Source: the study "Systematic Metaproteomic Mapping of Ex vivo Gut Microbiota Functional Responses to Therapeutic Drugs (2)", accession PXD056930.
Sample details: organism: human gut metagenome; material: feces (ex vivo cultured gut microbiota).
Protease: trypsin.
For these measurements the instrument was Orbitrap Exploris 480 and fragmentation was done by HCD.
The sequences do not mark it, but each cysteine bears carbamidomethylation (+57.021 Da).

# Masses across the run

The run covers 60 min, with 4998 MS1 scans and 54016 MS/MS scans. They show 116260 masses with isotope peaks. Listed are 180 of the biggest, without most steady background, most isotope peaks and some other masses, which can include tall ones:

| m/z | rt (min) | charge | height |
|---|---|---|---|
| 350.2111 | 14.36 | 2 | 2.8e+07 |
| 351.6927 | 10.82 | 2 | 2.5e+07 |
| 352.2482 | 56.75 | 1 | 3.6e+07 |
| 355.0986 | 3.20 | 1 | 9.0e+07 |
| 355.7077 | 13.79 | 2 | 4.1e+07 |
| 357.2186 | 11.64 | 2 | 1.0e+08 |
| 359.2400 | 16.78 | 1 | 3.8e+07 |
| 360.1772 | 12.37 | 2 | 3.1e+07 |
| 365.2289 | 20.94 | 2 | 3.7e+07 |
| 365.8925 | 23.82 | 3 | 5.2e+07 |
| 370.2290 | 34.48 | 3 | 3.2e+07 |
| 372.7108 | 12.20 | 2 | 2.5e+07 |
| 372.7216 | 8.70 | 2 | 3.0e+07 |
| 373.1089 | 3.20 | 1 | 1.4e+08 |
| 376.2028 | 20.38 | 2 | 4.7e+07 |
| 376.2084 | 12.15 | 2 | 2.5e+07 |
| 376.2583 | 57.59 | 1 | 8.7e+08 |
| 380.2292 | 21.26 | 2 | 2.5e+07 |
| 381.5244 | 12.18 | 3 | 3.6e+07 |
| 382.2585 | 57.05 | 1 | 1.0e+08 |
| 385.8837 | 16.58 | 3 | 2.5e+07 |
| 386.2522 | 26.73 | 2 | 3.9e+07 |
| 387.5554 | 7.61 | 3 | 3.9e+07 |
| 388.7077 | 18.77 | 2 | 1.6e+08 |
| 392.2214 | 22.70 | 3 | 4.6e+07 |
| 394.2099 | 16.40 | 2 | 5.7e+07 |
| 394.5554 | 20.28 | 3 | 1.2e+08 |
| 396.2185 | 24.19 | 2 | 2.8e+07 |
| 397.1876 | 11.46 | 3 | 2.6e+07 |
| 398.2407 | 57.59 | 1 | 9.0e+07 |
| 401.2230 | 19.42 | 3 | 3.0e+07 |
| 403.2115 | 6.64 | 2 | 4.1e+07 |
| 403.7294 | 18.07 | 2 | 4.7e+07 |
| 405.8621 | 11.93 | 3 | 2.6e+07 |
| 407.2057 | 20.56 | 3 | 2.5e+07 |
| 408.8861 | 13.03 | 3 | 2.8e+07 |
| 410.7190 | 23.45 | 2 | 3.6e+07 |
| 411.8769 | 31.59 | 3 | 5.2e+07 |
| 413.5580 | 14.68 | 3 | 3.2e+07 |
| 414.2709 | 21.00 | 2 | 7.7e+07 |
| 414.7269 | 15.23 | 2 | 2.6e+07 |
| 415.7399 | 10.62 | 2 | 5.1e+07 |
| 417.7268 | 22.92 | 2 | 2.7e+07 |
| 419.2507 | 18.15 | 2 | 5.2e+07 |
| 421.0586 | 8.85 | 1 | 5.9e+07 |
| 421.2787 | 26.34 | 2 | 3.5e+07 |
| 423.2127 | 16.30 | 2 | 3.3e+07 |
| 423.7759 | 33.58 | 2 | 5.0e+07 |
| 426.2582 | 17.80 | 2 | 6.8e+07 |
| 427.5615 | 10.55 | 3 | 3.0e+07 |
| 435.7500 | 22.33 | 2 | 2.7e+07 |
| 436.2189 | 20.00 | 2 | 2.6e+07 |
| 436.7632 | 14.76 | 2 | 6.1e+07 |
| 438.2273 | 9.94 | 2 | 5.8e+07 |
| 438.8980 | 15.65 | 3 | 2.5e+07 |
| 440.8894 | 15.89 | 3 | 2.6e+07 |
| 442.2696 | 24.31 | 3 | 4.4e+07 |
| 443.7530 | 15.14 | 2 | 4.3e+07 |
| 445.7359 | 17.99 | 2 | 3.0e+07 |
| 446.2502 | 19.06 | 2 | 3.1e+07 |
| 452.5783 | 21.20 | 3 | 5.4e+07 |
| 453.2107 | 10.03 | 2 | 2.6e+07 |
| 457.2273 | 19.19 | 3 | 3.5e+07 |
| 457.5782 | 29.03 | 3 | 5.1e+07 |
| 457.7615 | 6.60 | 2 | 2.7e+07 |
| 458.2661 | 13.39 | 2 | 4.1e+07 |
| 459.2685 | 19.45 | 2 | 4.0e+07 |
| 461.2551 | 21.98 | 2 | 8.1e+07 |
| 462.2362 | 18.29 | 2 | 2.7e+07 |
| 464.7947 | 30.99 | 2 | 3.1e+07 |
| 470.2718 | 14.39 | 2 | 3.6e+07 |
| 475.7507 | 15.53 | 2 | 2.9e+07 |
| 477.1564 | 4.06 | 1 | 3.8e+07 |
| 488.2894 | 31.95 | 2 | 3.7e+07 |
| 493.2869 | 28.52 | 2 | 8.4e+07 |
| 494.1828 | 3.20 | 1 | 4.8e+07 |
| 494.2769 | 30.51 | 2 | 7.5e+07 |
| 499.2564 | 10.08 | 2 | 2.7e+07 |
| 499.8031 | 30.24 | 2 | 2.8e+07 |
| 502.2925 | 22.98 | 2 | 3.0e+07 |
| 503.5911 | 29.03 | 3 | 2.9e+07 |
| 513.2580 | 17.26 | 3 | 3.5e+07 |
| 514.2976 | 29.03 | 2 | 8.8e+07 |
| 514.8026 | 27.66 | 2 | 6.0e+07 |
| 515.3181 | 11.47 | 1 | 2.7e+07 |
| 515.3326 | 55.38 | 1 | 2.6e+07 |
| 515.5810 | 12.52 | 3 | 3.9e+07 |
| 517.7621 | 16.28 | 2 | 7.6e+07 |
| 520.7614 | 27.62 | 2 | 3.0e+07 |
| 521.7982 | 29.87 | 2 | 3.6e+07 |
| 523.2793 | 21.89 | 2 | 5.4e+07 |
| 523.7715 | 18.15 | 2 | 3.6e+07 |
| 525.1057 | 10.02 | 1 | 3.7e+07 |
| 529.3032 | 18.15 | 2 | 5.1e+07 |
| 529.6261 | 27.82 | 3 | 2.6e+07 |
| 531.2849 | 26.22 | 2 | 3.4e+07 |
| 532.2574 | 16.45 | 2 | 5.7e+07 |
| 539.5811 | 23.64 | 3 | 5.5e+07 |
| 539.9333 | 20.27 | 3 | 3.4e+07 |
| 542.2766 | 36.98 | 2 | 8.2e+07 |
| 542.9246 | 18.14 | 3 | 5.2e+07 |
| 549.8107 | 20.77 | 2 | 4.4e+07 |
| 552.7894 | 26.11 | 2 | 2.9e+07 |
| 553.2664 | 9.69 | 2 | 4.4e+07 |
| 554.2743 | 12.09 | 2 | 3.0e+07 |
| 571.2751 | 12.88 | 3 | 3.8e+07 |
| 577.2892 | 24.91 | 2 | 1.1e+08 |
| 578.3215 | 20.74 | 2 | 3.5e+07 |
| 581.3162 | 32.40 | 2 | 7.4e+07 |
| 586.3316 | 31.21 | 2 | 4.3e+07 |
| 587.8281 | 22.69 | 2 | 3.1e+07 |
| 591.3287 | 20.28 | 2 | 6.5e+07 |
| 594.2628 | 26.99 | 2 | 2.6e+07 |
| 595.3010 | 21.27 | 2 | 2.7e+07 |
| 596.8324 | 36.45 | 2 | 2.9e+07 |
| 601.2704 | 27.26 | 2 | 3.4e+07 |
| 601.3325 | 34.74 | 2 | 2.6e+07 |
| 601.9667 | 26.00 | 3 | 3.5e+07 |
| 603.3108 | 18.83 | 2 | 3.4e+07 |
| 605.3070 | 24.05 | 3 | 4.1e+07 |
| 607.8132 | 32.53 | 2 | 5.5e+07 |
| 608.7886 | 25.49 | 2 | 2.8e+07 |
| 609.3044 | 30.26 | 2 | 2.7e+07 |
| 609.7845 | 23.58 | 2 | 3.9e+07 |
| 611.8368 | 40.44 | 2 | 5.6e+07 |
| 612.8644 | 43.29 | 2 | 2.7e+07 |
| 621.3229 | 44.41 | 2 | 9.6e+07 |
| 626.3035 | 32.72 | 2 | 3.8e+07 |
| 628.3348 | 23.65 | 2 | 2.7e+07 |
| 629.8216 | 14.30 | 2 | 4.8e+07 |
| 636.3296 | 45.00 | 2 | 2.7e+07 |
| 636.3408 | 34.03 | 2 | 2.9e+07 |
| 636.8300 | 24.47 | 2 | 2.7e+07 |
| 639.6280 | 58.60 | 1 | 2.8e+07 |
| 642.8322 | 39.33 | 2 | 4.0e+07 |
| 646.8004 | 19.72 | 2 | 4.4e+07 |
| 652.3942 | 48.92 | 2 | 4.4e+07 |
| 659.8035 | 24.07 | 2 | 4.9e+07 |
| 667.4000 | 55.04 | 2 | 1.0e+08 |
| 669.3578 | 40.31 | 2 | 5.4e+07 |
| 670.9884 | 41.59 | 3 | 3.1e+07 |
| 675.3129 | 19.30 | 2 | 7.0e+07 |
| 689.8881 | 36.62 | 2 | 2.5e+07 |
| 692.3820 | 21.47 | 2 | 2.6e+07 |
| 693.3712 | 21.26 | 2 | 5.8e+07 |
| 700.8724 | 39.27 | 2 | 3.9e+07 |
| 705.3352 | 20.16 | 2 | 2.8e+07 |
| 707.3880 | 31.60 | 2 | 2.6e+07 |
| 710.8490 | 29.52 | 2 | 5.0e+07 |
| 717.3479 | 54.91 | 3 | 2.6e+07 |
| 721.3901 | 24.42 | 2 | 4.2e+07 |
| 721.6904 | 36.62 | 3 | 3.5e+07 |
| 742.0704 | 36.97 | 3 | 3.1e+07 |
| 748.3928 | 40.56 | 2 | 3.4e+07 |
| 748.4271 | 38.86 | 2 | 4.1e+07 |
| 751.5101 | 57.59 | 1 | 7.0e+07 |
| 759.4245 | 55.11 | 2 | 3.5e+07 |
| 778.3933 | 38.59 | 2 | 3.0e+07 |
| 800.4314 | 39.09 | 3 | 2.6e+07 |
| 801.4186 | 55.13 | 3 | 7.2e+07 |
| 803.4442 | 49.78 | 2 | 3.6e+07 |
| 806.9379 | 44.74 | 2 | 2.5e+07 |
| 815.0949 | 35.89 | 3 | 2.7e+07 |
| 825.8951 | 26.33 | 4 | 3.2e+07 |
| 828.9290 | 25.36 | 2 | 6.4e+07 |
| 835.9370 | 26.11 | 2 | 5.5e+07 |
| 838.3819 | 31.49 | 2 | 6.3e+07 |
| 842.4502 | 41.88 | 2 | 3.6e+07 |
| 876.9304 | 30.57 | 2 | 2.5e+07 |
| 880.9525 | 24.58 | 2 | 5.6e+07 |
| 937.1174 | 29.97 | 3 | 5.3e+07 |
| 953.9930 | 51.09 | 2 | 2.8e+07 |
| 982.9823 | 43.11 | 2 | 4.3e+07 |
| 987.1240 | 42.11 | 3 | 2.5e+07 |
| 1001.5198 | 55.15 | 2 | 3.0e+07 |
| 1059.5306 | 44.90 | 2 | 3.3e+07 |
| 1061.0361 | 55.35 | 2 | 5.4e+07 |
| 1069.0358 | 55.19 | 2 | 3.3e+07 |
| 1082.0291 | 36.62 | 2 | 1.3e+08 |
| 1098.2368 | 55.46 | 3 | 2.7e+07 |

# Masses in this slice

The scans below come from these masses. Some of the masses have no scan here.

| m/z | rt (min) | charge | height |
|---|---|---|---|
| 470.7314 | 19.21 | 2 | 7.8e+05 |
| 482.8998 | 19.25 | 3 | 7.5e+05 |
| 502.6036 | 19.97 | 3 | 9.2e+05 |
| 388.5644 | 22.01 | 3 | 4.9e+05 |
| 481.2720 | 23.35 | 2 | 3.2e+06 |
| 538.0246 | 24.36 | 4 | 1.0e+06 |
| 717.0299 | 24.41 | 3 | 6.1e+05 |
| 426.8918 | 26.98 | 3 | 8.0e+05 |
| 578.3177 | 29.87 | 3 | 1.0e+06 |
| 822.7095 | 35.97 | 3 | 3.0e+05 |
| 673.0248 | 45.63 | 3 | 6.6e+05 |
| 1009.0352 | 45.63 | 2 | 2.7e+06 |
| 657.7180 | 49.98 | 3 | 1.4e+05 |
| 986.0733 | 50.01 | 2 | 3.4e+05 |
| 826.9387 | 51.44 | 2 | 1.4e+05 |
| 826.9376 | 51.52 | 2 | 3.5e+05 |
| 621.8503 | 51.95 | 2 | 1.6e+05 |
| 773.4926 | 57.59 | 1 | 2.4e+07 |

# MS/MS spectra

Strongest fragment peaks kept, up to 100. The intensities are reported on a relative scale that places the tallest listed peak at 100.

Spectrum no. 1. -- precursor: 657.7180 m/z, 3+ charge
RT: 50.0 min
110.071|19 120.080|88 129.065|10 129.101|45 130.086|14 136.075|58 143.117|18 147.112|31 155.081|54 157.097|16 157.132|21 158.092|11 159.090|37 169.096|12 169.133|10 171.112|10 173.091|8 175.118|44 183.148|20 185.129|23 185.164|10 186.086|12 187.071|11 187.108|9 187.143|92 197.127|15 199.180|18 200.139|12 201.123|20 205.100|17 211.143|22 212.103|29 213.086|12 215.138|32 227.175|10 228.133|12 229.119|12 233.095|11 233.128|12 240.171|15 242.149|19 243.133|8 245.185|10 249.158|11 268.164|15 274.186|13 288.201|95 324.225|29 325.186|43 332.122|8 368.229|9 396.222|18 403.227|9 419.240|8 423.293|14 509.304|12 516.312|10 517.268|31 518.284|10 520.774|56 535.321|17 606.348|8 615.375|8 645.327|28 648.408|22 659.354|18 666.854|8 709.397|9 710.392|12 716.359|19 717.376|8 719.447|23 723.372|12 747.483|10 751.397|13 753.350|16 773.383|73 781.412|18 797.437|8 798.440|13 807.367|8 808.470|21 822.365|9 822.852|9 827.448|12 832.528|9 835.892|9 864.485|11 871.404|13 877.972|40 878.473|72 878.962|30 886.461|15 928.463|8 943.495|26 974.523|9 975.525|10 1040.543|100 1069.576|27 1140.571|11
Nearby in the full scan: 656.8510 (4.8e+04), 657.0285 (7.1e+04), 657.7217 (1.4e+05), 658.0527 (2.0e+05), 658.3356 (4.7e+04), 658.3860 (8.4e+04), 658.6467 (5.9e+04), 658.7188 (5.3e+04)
First choice: IAPNLPLLVPGIGAQGGDIR
Conf.: near certain
Explained peaks:
175.118 → y1
288.201 → y2
403.227 → y3
517.268 → y5
645.327 → y6
716.359 → y7
773.383 → y8
886.461 → y9
943.495 → y10
1040.543 → y11
520.774 → y11++
185.129 → b2
396.222 → b4
509.304 → b5
606.348 → b6
719.447 → b7
832.528 → b8
158.092 → y1-NH3
157.132 → a2
368.229 → a4
228.133 → internal-GIG
242.149 → internal-IGA
268.164 → internal-PGI
324.225 → internal-LPL
325.186 → internal-PNL
423.293 → internal-PLLV
535.321 → internal-PNLPL
648.408 → internal-PNLPLL

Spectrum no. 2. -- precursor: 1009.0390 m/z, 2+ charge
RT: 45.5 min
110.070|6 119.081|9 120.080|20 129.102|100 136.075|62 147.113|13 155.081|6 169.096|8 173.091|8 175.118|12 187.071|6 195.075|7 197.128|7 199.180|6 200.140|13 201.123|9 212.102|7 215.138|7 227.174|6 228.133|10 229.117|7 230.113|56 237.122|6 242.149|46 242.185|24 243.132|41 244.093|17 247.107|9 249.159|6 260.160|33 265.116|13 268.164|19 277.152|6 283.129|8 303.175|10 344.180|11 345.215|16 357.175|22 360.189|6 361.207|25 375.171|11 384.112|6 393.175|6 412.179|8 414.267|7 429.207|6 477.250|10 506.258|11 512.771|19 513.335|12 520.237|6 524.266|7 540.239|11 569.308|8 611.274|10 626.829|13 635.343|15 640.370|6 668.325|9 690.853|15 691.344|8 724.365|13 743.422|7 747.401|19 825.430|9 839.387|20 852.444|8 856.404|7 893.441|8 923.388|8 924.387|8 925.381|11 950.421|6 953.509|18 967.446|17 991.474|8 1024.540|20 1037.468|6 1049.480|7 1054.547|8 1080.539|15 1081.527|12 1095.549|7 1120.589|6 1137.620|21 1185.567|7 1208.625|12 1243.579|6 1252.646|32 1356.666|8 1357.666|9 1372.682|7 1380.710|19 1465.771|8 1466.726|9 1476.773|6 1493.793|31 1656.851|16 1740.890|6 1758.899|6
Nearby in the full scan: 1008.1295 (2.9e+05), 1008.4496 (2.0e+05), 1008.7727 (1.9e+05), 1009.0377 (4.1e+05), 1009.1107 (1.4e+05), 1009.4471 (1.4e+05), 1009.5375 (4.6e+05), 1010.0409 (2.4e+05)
First choice: ATLKPEGQQALDQLYTQL
Conf.: near certain
Explained peaks:
260.160 → y2
361.207 → y3
524.266 → y4
173.091 → b2
414.267 → b4
640.370 → b6
953.509 → b9
477.250 → b9++
1024.540 → b10
512.771 → b10++
1137.620 → b11
569.308 → b11++
1252.646 → b12
626.829 → b12++
1380.710 → b13
690.853 → b13++
1493.793 → b14
747.401 → b14++
1656.851 → b15
242.149 → y2-H2O
243.132 → y2-NH3
344.180 → y3-NH3
506.258 → y4-H2O
155.081 → b2-H2O
268.164 → b3-H2O
1120.589 → b11-NH3
1476.773 → b14-NH3
1740.890 → b16-NH3
357.175 → internal-LDQ
393.175 → internal-YTQ
412.179 → internal-PEGQ
520.237 → internal-DQLY
540.239 → internal-PEGQQ
611.274 → internal-PEGQQA
136.075 → imm. Y

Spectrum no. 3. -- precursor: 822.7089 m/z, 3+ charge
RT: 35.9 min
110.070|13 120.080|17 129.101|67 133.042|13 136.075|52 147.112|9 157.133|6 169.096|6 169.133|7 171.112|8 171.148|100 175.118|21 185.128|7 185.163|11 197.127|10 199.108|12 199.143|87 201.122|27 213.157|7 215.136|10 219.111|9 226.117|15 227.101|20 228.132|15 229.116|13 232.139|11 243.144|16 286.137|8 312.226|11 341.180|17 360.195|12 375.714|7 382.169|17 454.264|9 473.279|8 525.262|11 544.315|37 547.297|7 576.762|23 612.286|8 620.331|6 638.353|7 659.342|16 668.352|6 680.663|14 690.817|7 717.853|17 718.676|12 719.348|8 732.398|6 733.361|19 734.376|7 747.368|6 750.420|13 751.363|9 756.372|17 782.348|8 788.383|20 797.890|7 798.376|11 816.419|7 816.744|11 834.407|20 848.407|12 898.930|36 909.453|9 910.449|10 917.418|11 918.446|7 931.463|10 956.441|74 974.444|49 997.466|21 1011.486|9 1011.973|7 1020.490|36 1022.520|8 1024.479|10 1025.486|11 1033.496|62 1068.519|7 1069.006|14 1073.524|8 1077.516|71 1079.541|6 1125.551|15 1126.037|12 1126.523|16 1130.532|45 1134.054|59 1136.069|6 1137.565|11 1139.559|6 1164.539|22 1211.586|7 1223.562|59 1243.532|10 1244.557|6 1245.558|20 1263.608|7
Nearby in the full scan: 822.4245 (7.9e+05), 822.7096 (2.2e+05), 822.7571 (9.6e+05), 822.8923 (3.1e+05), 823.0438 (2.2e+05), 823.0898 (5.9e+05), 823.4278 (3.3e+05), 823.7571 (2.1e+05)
First choice: DLGCCPSPDKIPEYTGEICVR
Conf.: very likely
Explained peaks:
175.118 → y1
547.297 → y4
733.361 → y6
834.407 → y7
997.466 → y8
1223.562 → y10
612.286 → y10++
229.116 → b2
286.137 → b3
1243.532 → b11
201.122 → a2
133.042 → imm. C(cam)
136.075 → imm. Y

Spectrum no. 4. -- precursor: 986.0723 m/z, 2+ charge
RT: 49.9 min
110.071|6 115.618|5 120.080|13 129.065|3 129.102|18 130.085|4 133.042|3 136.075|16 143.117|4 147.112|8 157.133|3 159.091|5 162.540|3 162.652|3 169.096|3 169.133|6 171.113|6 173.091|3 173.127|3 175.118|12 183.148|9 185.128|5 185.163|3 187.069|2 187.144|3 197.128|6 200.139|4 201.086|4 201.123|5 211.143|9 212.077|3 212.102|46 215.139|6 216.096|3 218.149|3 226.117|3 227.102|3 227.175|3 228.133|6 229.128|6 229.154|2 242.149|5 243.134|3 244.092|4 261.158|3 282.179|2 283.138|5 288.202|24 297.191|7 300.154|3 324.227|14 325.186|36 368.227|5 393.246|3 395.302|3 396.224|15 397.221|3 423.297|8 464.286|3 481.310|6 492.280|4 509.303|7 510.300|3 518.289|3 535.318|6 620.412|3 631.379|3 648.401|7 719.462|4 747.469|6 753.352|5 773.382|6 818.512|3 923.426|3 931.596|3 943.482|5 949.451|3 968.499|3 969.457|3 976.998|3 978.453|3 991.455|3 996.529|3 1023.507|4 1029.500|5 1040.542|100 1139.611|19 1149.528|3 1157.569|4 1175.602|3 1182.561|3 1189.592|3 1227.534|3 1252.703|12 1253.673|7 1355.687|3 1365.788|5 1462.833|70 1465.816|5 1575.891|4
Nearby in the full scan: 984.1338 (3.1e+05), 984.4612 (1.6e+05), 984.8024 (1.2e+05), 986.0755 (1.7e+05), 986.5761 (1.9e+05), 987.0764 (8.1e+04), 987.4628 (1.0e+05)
The same neutral mass as scan 1, in a different charge state and at about the same time. Recurring here: that scan's b2, b4, b5, y1, y2, y8, y10 and y11.
First choice: IAPNLPLLVPGIGAQGGDIR
Conf.: near certain
Explained peaks:
175.118 → y1
288.202 → y2
773.382 → y8
943.482 → y10
1040.542 → y11
1139.611 → y12
1252.703 → y13
1365.788 → y14
1462.833 → y15
1575.891 → y16
185.128 → b2
282.179 → b3
396.224 → b4
509.303 → b5
931.596 → b9
1023.507 → y11-NH3
492.280 → b5-NH3
157.133 → a2
368.227 → a4
481.310 → a5
228.133 → internal-GIG
242.149 → internal-IGA
283.138 → internal-APN
324.227 → internal-LPL
325.186 → internal-PNL
423.297 → internal-PLLV

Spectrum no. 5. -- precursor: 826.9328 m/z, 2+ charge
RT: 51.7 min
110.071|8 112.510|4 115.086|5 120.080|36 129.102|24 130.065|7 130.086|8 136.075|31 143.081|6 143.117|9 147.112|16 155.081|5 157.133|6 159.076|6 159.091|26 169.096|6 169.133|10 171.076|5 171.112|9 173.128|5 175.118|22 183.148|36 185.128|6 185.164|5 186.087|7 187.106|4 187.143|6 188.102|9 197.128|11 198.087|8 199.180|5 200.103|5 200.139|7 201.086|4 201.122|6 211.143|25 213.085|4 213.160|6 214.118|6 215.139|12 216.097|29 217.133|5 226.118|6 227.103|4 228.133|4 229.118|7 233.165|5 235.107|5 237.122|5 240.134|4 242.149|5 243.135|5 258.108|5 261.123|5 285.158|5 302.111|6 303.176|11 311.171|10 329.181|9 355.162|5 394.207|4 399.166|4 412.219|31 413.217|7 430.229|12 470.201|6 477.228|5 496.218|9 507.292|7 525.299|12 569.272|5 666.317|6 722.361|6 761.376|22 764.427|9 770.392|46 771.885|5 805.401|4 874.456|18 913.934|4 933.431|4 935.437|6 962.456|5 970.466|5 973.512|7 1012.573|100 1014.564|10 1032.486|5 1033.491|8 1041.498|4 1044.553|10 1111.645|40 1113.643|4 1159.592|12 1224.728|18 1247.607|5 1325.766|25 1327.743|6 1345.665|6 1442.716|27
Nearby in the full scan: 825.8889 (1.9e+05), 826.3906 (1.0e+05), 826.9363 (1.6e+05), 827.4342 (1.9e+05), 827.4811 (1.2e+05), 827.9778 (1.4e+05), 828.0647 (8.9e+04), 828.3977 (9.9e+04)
First choice: LPPWDAVIGNLSGGEK
Conf.: near certain
Explained peaks:
147.112 → y1
477.228 → y5
761.376 → y8
874.456 → y9
973.512 → y10
1044.553 → y11
1159.592 → y12
1345.665 → y13
1442.716 → y14
770.392 → y15++
211.143 → b2
129.102 → y1-H2O
130.086 → y1-NH3
183.148 → a2
399.166 → internal-PWD
470.201 → internal-PWDA
496.218 → internal-PPWD
569.272 → internal-PWDAV
666.317 → internal-PPWDAV
159.091 → imm. W
Likely co-fragmented peptide: NTLTIVPINLSALER (2+), giving y1 175.118, b2 216.097, b3 329.181, b4 430.229, y9 1012.573, y10 1111.645, y11 1224.728, y12 1325.766

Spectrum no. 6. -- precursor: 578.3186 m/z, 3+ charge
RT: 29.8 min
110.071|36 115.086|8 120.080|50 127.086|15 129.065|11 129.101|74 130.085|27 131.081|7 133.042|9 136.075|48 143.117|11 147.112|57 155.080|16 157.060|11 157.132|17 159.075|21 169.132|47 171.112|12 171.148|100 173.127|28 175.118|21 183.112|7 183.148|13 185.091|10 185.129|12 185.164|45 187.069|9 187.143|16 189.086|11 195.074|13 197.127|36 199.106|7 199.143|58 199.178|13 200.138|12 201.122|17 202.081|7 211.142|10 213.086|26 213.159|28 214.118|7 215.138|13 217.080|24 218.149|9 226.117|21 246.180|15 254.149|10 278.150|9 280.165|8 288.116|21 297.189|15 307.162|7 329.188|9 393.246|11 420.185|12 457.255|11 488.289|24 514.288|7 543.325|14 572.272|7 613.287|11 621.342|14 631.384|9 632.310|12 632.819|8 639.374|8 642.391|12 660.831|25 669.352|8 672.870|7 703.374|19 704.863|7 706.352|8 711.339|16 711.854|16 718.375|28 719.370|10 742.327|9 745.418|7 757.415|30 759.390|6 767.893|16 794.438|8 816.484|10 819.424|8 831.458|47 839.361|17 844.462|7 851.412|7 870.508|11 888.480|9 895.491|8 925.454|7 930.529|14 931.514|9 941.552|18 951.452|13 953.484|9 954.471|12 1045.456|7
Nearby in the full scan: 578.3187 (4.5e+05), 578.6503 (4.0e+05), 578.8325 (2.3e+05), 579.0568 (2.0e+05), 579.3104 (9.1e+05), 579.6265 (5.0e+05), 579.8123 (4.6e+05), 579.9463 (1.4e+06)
First choice: VVLTGPSKDNTPMFVK
Conf.: very likely
Explained peaks:
147.112 → y1
246.180 → y2
393.246 → y3
197.127 → y3++
621.342 → y5
951.452 → y8
660.831 → y12++
767.893 → y14++
199.143 → b2
129.101 → y1-H2O
130.085 → y1-NH3
759.390 → y14-NH3++
171.148 → a2
120.080 → imm. F

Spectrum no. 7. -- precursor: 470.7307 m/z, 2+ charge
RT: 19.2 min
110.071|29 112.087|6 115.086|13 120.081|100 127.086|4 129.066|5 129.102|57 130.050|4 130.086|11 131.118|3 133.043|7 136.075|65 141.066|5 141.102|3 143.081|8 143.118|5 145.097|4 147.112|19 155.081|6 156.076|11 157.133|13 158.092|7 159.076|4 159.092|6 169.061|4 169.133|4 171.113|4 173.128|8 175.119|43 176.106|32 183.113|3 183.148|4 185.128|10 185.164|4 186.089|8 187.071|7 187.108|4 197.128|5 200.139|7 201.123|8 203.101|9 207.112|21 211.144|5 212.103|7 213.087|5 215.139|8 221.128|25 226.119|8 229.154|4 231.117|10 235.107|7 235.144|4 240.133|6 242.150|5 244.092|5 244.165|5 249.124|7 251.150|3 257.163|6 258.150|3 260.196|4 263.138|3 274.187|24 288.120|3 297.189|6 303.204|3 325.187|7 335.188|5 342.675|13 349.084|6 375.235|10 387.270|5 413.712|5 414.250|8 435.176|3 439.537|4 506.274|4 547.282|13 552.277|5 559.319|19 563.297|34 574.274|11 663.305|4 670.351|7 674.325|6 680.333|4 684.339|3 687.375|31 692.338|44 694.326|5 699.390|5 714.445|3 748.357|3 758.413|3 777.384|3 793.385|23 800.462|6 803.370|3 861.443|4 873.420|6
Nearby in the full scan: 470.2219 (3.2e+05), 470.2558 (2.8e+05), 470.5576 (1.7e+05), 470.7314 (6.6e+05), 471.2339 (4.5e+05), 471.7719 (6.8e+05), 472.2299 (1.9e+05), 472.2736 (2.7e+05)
First choice: FTEGMTVR
Conf.: near certain
Explained peaks:
175.119 → y1
274.187 → y2
375.235 → y3
506.274 → y4
563.297 → y5
692.338 → y6
793.385 → y7
249.124 → b2
158.092 → y1-NH3
257.163 → y2-NH3
674.325 → y6-H2O
221.128 → a2
288.120 → internal-TEG
112.087 → imm. R-NH3
120.081 → imm. F

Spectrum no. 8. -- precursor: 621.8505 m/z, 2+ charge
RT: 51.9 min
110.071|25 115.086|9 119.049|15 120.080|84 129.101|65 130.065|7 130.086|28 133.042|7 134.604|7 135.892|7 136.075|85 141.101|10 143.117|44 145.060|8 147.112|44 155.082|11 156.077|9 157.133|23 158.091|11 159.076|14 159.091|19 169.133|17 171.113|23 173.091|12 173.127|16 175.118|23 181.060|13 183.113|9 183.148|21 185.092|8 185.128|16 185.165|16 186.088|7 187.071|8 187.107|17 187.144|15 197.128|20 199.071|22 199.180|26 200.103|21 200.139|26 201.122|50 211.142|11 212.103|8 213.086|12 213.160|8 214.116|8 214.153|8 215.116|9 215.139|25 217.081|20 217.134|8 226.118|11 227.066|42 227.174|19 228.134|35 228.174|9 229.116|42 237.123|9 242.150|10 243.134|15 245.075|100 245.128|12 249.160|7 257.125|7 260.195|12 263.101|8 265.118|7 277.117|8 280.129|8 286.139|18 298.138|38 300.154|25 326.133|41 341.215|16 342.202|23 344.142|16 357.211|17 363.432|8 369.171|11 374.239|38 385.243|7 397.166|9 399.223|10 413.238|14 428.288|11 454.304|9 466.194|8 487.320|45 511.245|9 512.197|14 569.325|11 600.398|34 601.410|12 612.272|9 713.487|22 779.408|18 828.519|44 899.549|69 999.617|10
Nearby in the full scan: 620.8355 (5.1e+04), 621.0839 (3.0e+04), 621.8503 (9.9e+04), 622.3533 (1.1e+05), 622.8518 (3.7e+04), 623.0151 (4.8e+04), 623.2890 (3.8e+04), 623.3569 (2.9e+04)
First choice: EDVADIILNIK
Conf.: near certain
Explained peaks:
147.112 → y1
260.195 → y2
374.239 → y3
487.320 → y4
600.398 → y5
713.487 → y6
828.519 → y7
899.549 → y8
245.075 → b2
344.142 → b3
129.101 → y1-H2O
130.086 → y1-NH3
357.211 → y3-NH3
227.066 → b2-H2O
326.133 → b3-H2O
397.166 → b4-H2O
512.197 → b5-H2O
217.081 → a2
286.139 → internal-DVA
300.154 → internal-ADI
341.215 → internal-ILN
342.202 → internal-DII
399.223 → internal-VADI
413.238 → internal-ADII

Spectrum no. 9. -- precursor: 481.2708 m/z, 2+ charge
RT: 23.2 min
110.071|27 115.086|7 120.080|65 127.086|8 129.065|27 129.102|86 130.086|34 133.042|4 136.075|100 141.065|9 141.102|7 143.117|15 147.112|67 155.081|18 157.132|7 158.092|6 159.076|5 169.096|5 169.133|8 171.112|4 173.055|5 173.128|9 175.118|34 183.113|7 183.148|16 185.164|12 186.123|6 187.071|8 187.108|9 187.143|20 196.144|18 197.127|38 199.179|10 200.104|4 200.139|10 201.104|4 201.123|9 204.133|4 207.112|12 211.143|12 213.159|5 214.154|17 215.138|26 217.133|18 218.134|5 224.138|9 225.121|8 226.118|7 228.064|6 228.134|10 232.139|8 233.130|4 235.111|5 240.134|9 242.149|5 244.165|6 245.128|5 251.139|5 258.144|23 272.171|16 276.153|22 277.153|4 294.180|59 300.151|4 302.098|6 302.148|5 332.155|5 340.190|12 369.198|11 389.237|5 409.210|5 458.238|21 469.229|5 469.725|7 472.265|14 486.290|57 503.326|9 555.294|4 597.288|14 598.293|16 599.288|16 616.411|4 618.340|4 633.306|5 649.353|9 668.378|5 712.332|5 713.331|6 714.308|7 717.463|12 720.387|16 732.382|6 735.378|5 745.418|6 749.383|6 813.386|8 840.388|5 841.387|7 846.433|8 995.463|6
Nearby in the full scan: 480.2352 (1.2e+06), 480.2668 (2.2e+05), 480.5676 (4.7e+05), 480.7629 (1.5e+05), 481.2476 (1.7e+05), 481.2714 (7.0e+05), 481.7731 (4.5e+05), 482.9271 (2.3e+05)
First choice: QLAYPIEK
Conf.: near certain
Explained peaks:
147.112 → y1
276.153 → y2
389.237 → y3
486.290 → y4
649.353 → y5
720.387 → y6
242.149 → b2
129.102 → y1-H2O
130.086 → y1-NH3
258.144 → y2-H2O
224.138 → b2-H2O
225.121 → b2-NH3
458.238 → b4-H2O
555.294 → b5-H2O
668.378 → b6-H2O
214.154 → a2
472.265 → precursor-H2O++
136.075 → imm. Y

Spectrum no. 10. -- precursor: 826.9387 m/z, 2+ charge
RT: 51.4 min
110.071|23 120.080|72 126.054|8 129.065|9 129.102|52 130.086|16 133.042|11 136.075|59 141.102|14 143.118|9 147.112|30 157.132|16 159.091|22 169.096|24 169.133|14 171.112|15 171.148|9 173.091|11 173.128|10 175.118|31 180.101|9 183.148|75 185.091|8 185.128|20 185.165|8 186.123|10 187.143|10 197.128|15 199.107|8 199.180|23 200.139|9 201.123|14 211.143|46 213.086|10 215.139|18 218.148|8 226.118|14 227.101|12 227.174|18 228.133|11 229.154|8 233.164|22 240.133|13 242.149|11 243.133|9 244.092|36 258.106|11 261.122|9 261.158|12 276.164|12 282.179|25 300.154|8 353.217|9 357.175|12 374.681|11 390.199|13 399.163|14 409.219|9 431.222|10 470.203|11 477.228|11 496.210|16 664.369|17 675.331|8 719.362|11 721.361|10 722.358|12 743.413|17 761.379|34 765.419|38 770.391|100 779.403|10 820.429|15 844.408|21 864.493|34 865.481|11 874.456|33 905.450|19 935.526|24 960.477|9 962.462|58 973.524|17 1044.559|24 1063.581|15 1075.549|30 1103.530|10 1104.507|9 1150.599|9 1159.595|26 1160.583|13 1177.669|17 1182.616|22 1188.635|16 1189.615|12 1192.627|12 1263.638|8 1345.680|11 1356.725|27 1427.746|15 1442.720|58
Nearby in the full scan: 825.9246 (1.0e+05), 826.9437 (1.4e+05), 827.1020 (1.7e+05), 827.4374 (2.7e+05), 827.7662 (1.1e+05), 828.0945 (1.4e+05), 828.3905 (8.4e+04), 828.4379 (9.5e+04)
The same precursor as scan 5 and at about the same time. The peaks in common include scan 5's y8, y9, y10, y11, y12, y13, y14 and y15++.
First choice: LPPWDAVIGNLSGGEK
Conf.: near certain
Explained peaks:
147.112 → y1
390.199 → y4
477.228 → y5
761.379 → y8
874.456 → y9
973.524 → y10
1044.559 → y11
1159.595 → y12
1345.680 → y13
1442.720 → y14
770.391 → y15++
211.143 → b2
779.403 → b7
129.102 → y1-H2O
130.086 → y1-NH3
183.148 → a2
244.092 → internal-GGE
399.163 → internal-PWD
470.203 → internal-PWDA
159.091 → imm. W

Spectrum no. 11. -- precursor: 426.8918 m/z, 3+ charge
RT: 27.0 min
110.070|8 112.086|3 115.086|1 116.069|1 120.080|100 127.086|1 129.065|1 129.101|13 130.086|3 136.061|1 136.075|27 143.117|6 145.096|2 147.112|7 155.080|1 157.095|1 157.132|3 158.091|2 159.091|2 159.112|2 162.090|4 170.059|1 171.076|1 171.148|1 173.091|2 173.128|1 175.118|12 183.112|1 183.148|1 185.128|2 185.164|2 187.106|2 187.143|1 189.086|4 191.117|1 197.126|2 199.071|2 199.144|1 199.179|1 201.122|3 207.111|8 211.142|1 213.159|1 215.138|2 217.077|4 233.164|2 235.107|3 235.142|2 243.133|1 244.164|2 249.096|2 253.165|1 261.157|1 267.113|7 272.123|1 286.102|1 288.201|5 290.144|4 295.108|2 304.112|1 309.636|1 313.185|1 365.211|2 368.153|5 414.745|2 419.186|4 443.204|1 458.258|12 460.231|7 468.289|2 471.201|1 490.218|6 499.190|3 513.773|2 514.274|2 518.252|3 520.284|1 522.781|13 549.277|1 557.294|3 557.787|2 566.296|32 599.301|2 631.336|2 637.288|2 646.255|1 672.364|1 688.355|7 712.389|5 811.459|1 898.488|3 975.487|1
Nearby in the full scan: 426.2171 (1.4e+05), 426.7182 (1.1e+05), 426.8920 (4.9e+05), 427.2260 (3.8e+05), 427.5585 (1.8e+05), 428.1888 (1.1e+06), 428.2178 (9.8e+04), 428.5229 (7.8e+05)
First choice: FSESVLRPMGR
Conf.: near certain
Explained peaks:
175.118 → y1
460.231 → y4
365.211 → y6++
414.745 → y7++
458.258 → y8++
522.781 → y9++
566.296 → y10++
235.107 → b2
158.091 → y1-NH3
443.204 → y4-NH3
599.301 → y5-NH3
712.389 → y6-NH3
811.459 → y7-NH3
513.773 → y9-H2O++
557.294 → y10-H2O++
557.787 → y10-NH3++
207.111 → a2
159.112 → internal-SV-CO
185.164 → internal-VL-CO
187.106 → internal-SV
213.159 → internal-VL
286.102 → internal-SES-H2O
304.112 → internal-SES
112.086 → imm. R-NH3
120.080 → imm. F
514.274 → y9-H2O++ M+1

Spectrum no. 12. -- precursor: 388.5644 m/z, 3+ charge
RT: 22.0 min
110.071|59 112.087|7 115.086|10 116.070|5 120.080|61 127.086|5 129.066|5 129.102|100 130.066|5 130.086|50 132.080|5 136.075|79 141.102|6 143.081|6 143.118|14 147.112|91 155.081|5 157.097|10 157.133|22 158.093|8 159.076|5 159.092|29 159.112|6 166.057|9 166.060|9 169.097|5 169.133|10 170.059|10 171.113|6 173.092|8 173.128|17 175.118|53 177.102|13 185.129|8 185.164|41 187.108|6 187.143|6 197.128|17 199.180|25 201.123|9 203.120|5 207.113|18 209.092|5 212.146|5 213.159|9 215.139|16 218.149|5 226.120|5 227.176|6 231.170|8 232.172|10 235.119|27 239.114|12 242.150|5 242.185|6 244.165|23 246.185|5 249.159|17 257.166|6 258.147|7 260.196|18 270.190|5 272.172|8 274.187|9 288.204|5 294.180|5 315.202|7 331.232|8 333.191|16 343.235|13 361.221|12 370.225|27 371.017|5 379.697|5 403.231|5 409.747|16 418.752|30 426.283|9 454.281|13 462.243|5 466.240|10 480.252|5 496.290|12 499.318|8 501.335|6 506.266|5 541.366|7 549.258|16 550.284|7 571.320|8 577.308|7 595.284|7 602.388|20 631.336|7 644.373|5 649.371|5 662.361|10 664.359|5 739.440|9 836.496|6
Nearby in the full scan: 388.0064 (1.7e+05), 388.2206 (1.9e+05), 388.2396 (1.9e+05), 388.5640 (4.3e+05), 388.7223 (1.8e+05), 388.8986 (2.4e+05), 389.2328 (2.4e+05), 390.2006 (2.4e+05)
First choice: LVDPHTAVALK
Conf.: near certain
Explained peaks:
147.112 → y1
260.196 → y2
331.232 → y3
501.335 → y5
602.388 → y6
739.440 → y7
370.225 → y7++
836.496 → y8
418.752 → y8++
213.159 → b2
129.102 → y1-H2O
130.086 → y1-NH3
242.185 → y2-H2O
361.221 → y7-H2O++
409.747 → y8-H2O++
185.164 → a2
242.150 → internal-AVA
506.266 → internal-PHTAV
577.308 → internal-PHTAVA
110.071 → imm. H

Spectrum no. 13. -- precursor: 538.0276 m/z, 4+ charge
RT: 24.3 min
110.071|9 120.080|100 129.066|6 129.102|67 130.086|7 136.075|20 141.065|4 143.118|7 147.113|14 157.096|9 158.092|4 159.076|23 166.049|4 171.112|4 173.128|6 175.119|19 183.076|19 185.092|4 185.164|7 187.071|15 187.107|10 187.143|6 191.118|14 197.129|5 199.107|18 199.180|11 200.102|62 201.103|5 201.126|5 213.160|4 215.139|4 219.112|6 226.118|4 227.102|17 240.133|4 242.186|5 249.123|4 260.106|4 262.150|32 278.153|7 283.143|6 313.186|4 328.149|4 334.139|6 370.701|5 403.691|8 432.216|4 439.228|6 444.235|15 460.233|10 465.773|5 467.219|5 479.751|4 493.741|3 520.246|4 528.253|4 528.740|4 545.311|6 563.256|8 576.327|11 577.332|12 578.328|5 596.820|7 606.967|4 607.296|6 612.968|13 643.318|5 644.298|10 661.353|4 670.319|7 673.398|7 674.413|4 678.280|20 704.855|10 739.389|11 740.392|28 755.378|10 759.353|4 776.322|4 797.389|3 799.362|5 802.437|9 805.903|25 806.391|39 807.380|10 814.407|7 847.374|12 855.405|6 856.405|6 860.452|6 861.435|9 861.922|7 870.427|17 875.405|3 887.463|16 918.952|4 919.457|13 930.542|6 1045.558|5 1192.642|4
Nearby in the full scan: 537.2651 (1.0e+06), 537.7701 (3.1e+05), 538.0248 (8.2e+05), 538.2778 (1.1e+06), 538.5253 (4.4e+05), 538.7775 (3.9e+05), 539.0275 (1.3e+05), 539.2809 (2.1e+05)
First choice: AQIPETTSEFDKEKLQER
Conf.: near certain
Explained peaks:
175.119 → y1
432.216 → y3
545.311 → y4
673.398 → y5
802.437 → y6
930.542 → y7
465.773 → y7++
1045.558 → y8
1192.642 → y9
596.820 → y9++
704.855 → y11++
755.378 → y12++
805.903 → y13++
870.427 → y14++
918.952 → y15++
612.968 → y15+++
200.102 → b2
313.186 → b3
158.092 → y1-NH3
797.389 → y13-NH3++
861.435 → y14-H2O++
861.922 → y14-NH3++
183.076 → b2-NH3
328.149 → internal-PET
120.080 → imm. F

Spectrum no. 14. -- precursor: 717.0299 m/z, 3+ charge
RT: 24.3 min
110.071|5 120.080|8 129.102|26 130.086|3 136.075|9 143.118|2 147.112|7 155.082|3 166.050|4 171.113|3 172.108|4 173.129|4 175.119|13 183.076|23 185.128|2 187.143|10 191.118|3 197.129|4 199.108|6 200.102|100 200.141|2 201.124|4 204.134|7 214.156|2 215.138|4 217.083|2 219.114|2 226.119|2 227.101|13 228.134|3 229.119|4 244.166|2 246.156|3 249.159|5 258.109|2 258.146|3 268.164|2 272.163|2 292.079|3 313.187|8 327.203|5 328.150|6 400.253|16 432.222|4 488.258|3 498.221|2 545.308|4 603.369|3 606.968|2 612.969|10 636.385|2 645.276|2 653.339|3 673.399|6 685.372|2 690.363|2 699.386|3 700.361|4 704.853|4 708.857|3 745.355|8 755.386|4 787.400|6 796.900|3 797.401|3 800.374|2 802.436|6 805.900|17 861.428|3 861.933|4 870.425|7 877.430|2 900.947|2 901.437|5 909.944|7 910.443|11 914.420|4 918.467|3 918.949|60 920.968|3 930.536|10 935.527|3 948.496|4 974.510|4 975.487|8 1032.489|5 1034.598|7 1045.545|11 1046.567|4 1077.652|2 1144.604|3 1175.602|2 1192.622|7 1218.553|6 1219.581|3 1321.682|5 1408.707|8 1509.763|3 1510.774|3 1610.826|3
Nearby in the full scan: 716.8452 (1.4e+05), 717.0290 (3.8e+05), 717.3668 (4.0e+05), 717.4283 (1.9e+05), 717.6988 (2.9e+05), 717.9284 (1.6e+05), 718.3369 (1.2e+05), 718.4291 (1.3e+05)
Same neutral mass as scan 13, at another charge and at about the same time. Recurring here: scan 13's y8, y9, y11++, y12++, y13++, y14++, y15++ and y15+++.
First choice: AQIPETTSEFDKEKLQER
Conf.: near certain
Explained peaks:
175.119 → y1
432.222 → y3
545.308 → y4
673.399 → y5
802.436 → y6
930.536 → y7
1045.545 → y8
1192.622 → y9
1321.682 → y10
1408.707 → y11
704.853 → y11++
1509.763 → y12
755.386 → y12++
1610.826 → y13
805.900 → y13++
870.425 → y14++
918.949 → y15++
612.969 → y15+++
975.487 → y16++
200.102 → b2
313.187 → b3
1175.602 → y9-NH3
796.900 → y13-H2O++
797.401 → y13-NH3++
861.428 → y14-H2O++
909.944 → y15-H2O++
910.443 → y15-NH3++
183.076 → b2-NH3
172.108 → a2
199.108 → internal-PE-CO
217.083 → internal-SE
227.101 → internal-PE
258.109 → internal-QE
258.146 → internal-KE
328.150 → internal-PET
645.276 → internal-PETTSE
120.080 → imm. F
861.933 → y14-H2O++ M+1
1510.774 → y12 M+1

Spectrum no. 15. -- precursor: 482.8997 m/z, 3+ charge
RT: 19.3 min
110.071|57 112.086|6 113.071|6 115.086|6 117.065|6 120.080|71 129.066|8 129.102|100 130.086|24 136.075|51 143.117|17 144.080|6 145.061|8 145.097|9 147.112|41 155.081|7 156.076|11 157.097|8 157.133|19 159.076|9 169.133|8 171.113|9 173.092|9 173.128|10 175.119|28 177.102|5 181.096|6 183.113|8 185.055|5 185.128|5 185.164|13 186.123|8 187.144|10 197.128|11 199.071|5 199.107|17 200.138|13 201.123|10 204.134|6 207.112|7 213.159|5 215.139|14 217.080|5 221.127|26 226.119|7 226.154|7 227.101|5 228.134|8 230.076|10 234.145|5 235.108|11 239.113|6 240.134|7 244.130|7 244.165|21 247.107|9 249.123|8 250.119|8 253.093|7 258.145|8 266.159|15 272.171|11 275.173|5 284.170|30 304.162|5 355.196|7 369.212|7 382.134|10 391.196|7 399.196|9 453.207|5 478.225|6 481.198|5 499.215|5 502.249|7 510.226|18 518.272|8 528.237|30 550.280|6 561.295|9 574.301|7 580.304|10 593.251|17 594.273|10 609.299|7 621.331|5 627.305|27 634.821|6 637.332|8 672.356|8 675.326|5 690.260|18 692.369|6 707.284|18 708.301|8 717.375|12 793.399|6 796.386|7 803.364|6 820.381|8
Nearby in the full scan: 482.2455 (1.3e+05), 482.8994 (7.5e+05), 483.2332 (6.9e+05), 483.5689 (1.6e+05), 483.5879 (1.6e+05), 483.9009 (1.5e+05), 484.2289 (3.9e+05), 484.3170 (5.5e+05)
First choice: KDFSDNLVEDHK
Conf.: near certain
Explained peaks:
147.112 → y1
284.170 → y2
399.196 → y3
528.237 → y4
627.305 → y5
244.130 → b2
391.196 → b3
478.225 → b4
593.251 → b5
707.284 → b6
820.381 → b7
129.102 → y1-H2O
130.086 → y1-NH3
266.159 → y2-H2O
510.226 → y4-H2O
609.299 → y5-H2O
226.119 → b2-H2O
227.101 → b2-NH3
690.260 → b6-NH3
803.364 → b7-NH3
382.134 → internal-EDH
481.198 → internal-VEDH
110.071 → imm. H
120.080 → imm. F

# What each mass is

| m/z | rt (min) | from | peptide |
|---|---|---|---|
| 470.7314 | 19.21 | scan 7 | FTEGMTVR |
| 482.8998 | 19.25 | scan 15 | KDFSDNLVEDHK |
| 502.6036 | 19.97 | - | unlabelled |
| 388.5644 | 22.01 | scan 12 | LVDPHTAVALK |
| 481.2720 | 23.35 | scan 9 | QLAYPIEK |
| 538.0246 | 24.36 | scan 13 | AQIPETTSEFDKEKLQER |
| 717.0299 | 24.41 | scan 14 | AQIPETTSEFDKEKLQER |
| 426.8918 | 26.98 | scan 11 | FSESVLRPMGR |
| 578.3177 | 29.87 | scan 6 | VVLTGPSKDNTPMFVK |
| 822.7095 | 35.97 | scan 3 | DLGCCPSPDKIPEYTGEICVR |
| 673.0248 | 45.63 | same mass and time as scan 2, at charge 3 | ATLKPEGQQALDQLYTQL |
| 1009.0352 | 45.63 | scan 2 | ATLKPEGQQALDQLYTQL |
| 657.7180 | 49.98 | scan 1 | IAPNLPLLVPGIGAQGGDIR |
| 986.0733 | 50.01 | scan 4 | IAPNLPLLVPGIGAQGGDIR |
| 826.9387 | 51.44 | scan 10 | LPPWDAVIGNLSGGEK |
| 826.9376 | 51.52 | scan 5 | LPPWDAVIGNLSGGEK |
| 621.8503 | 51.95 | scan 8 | EDVADIILNIK |
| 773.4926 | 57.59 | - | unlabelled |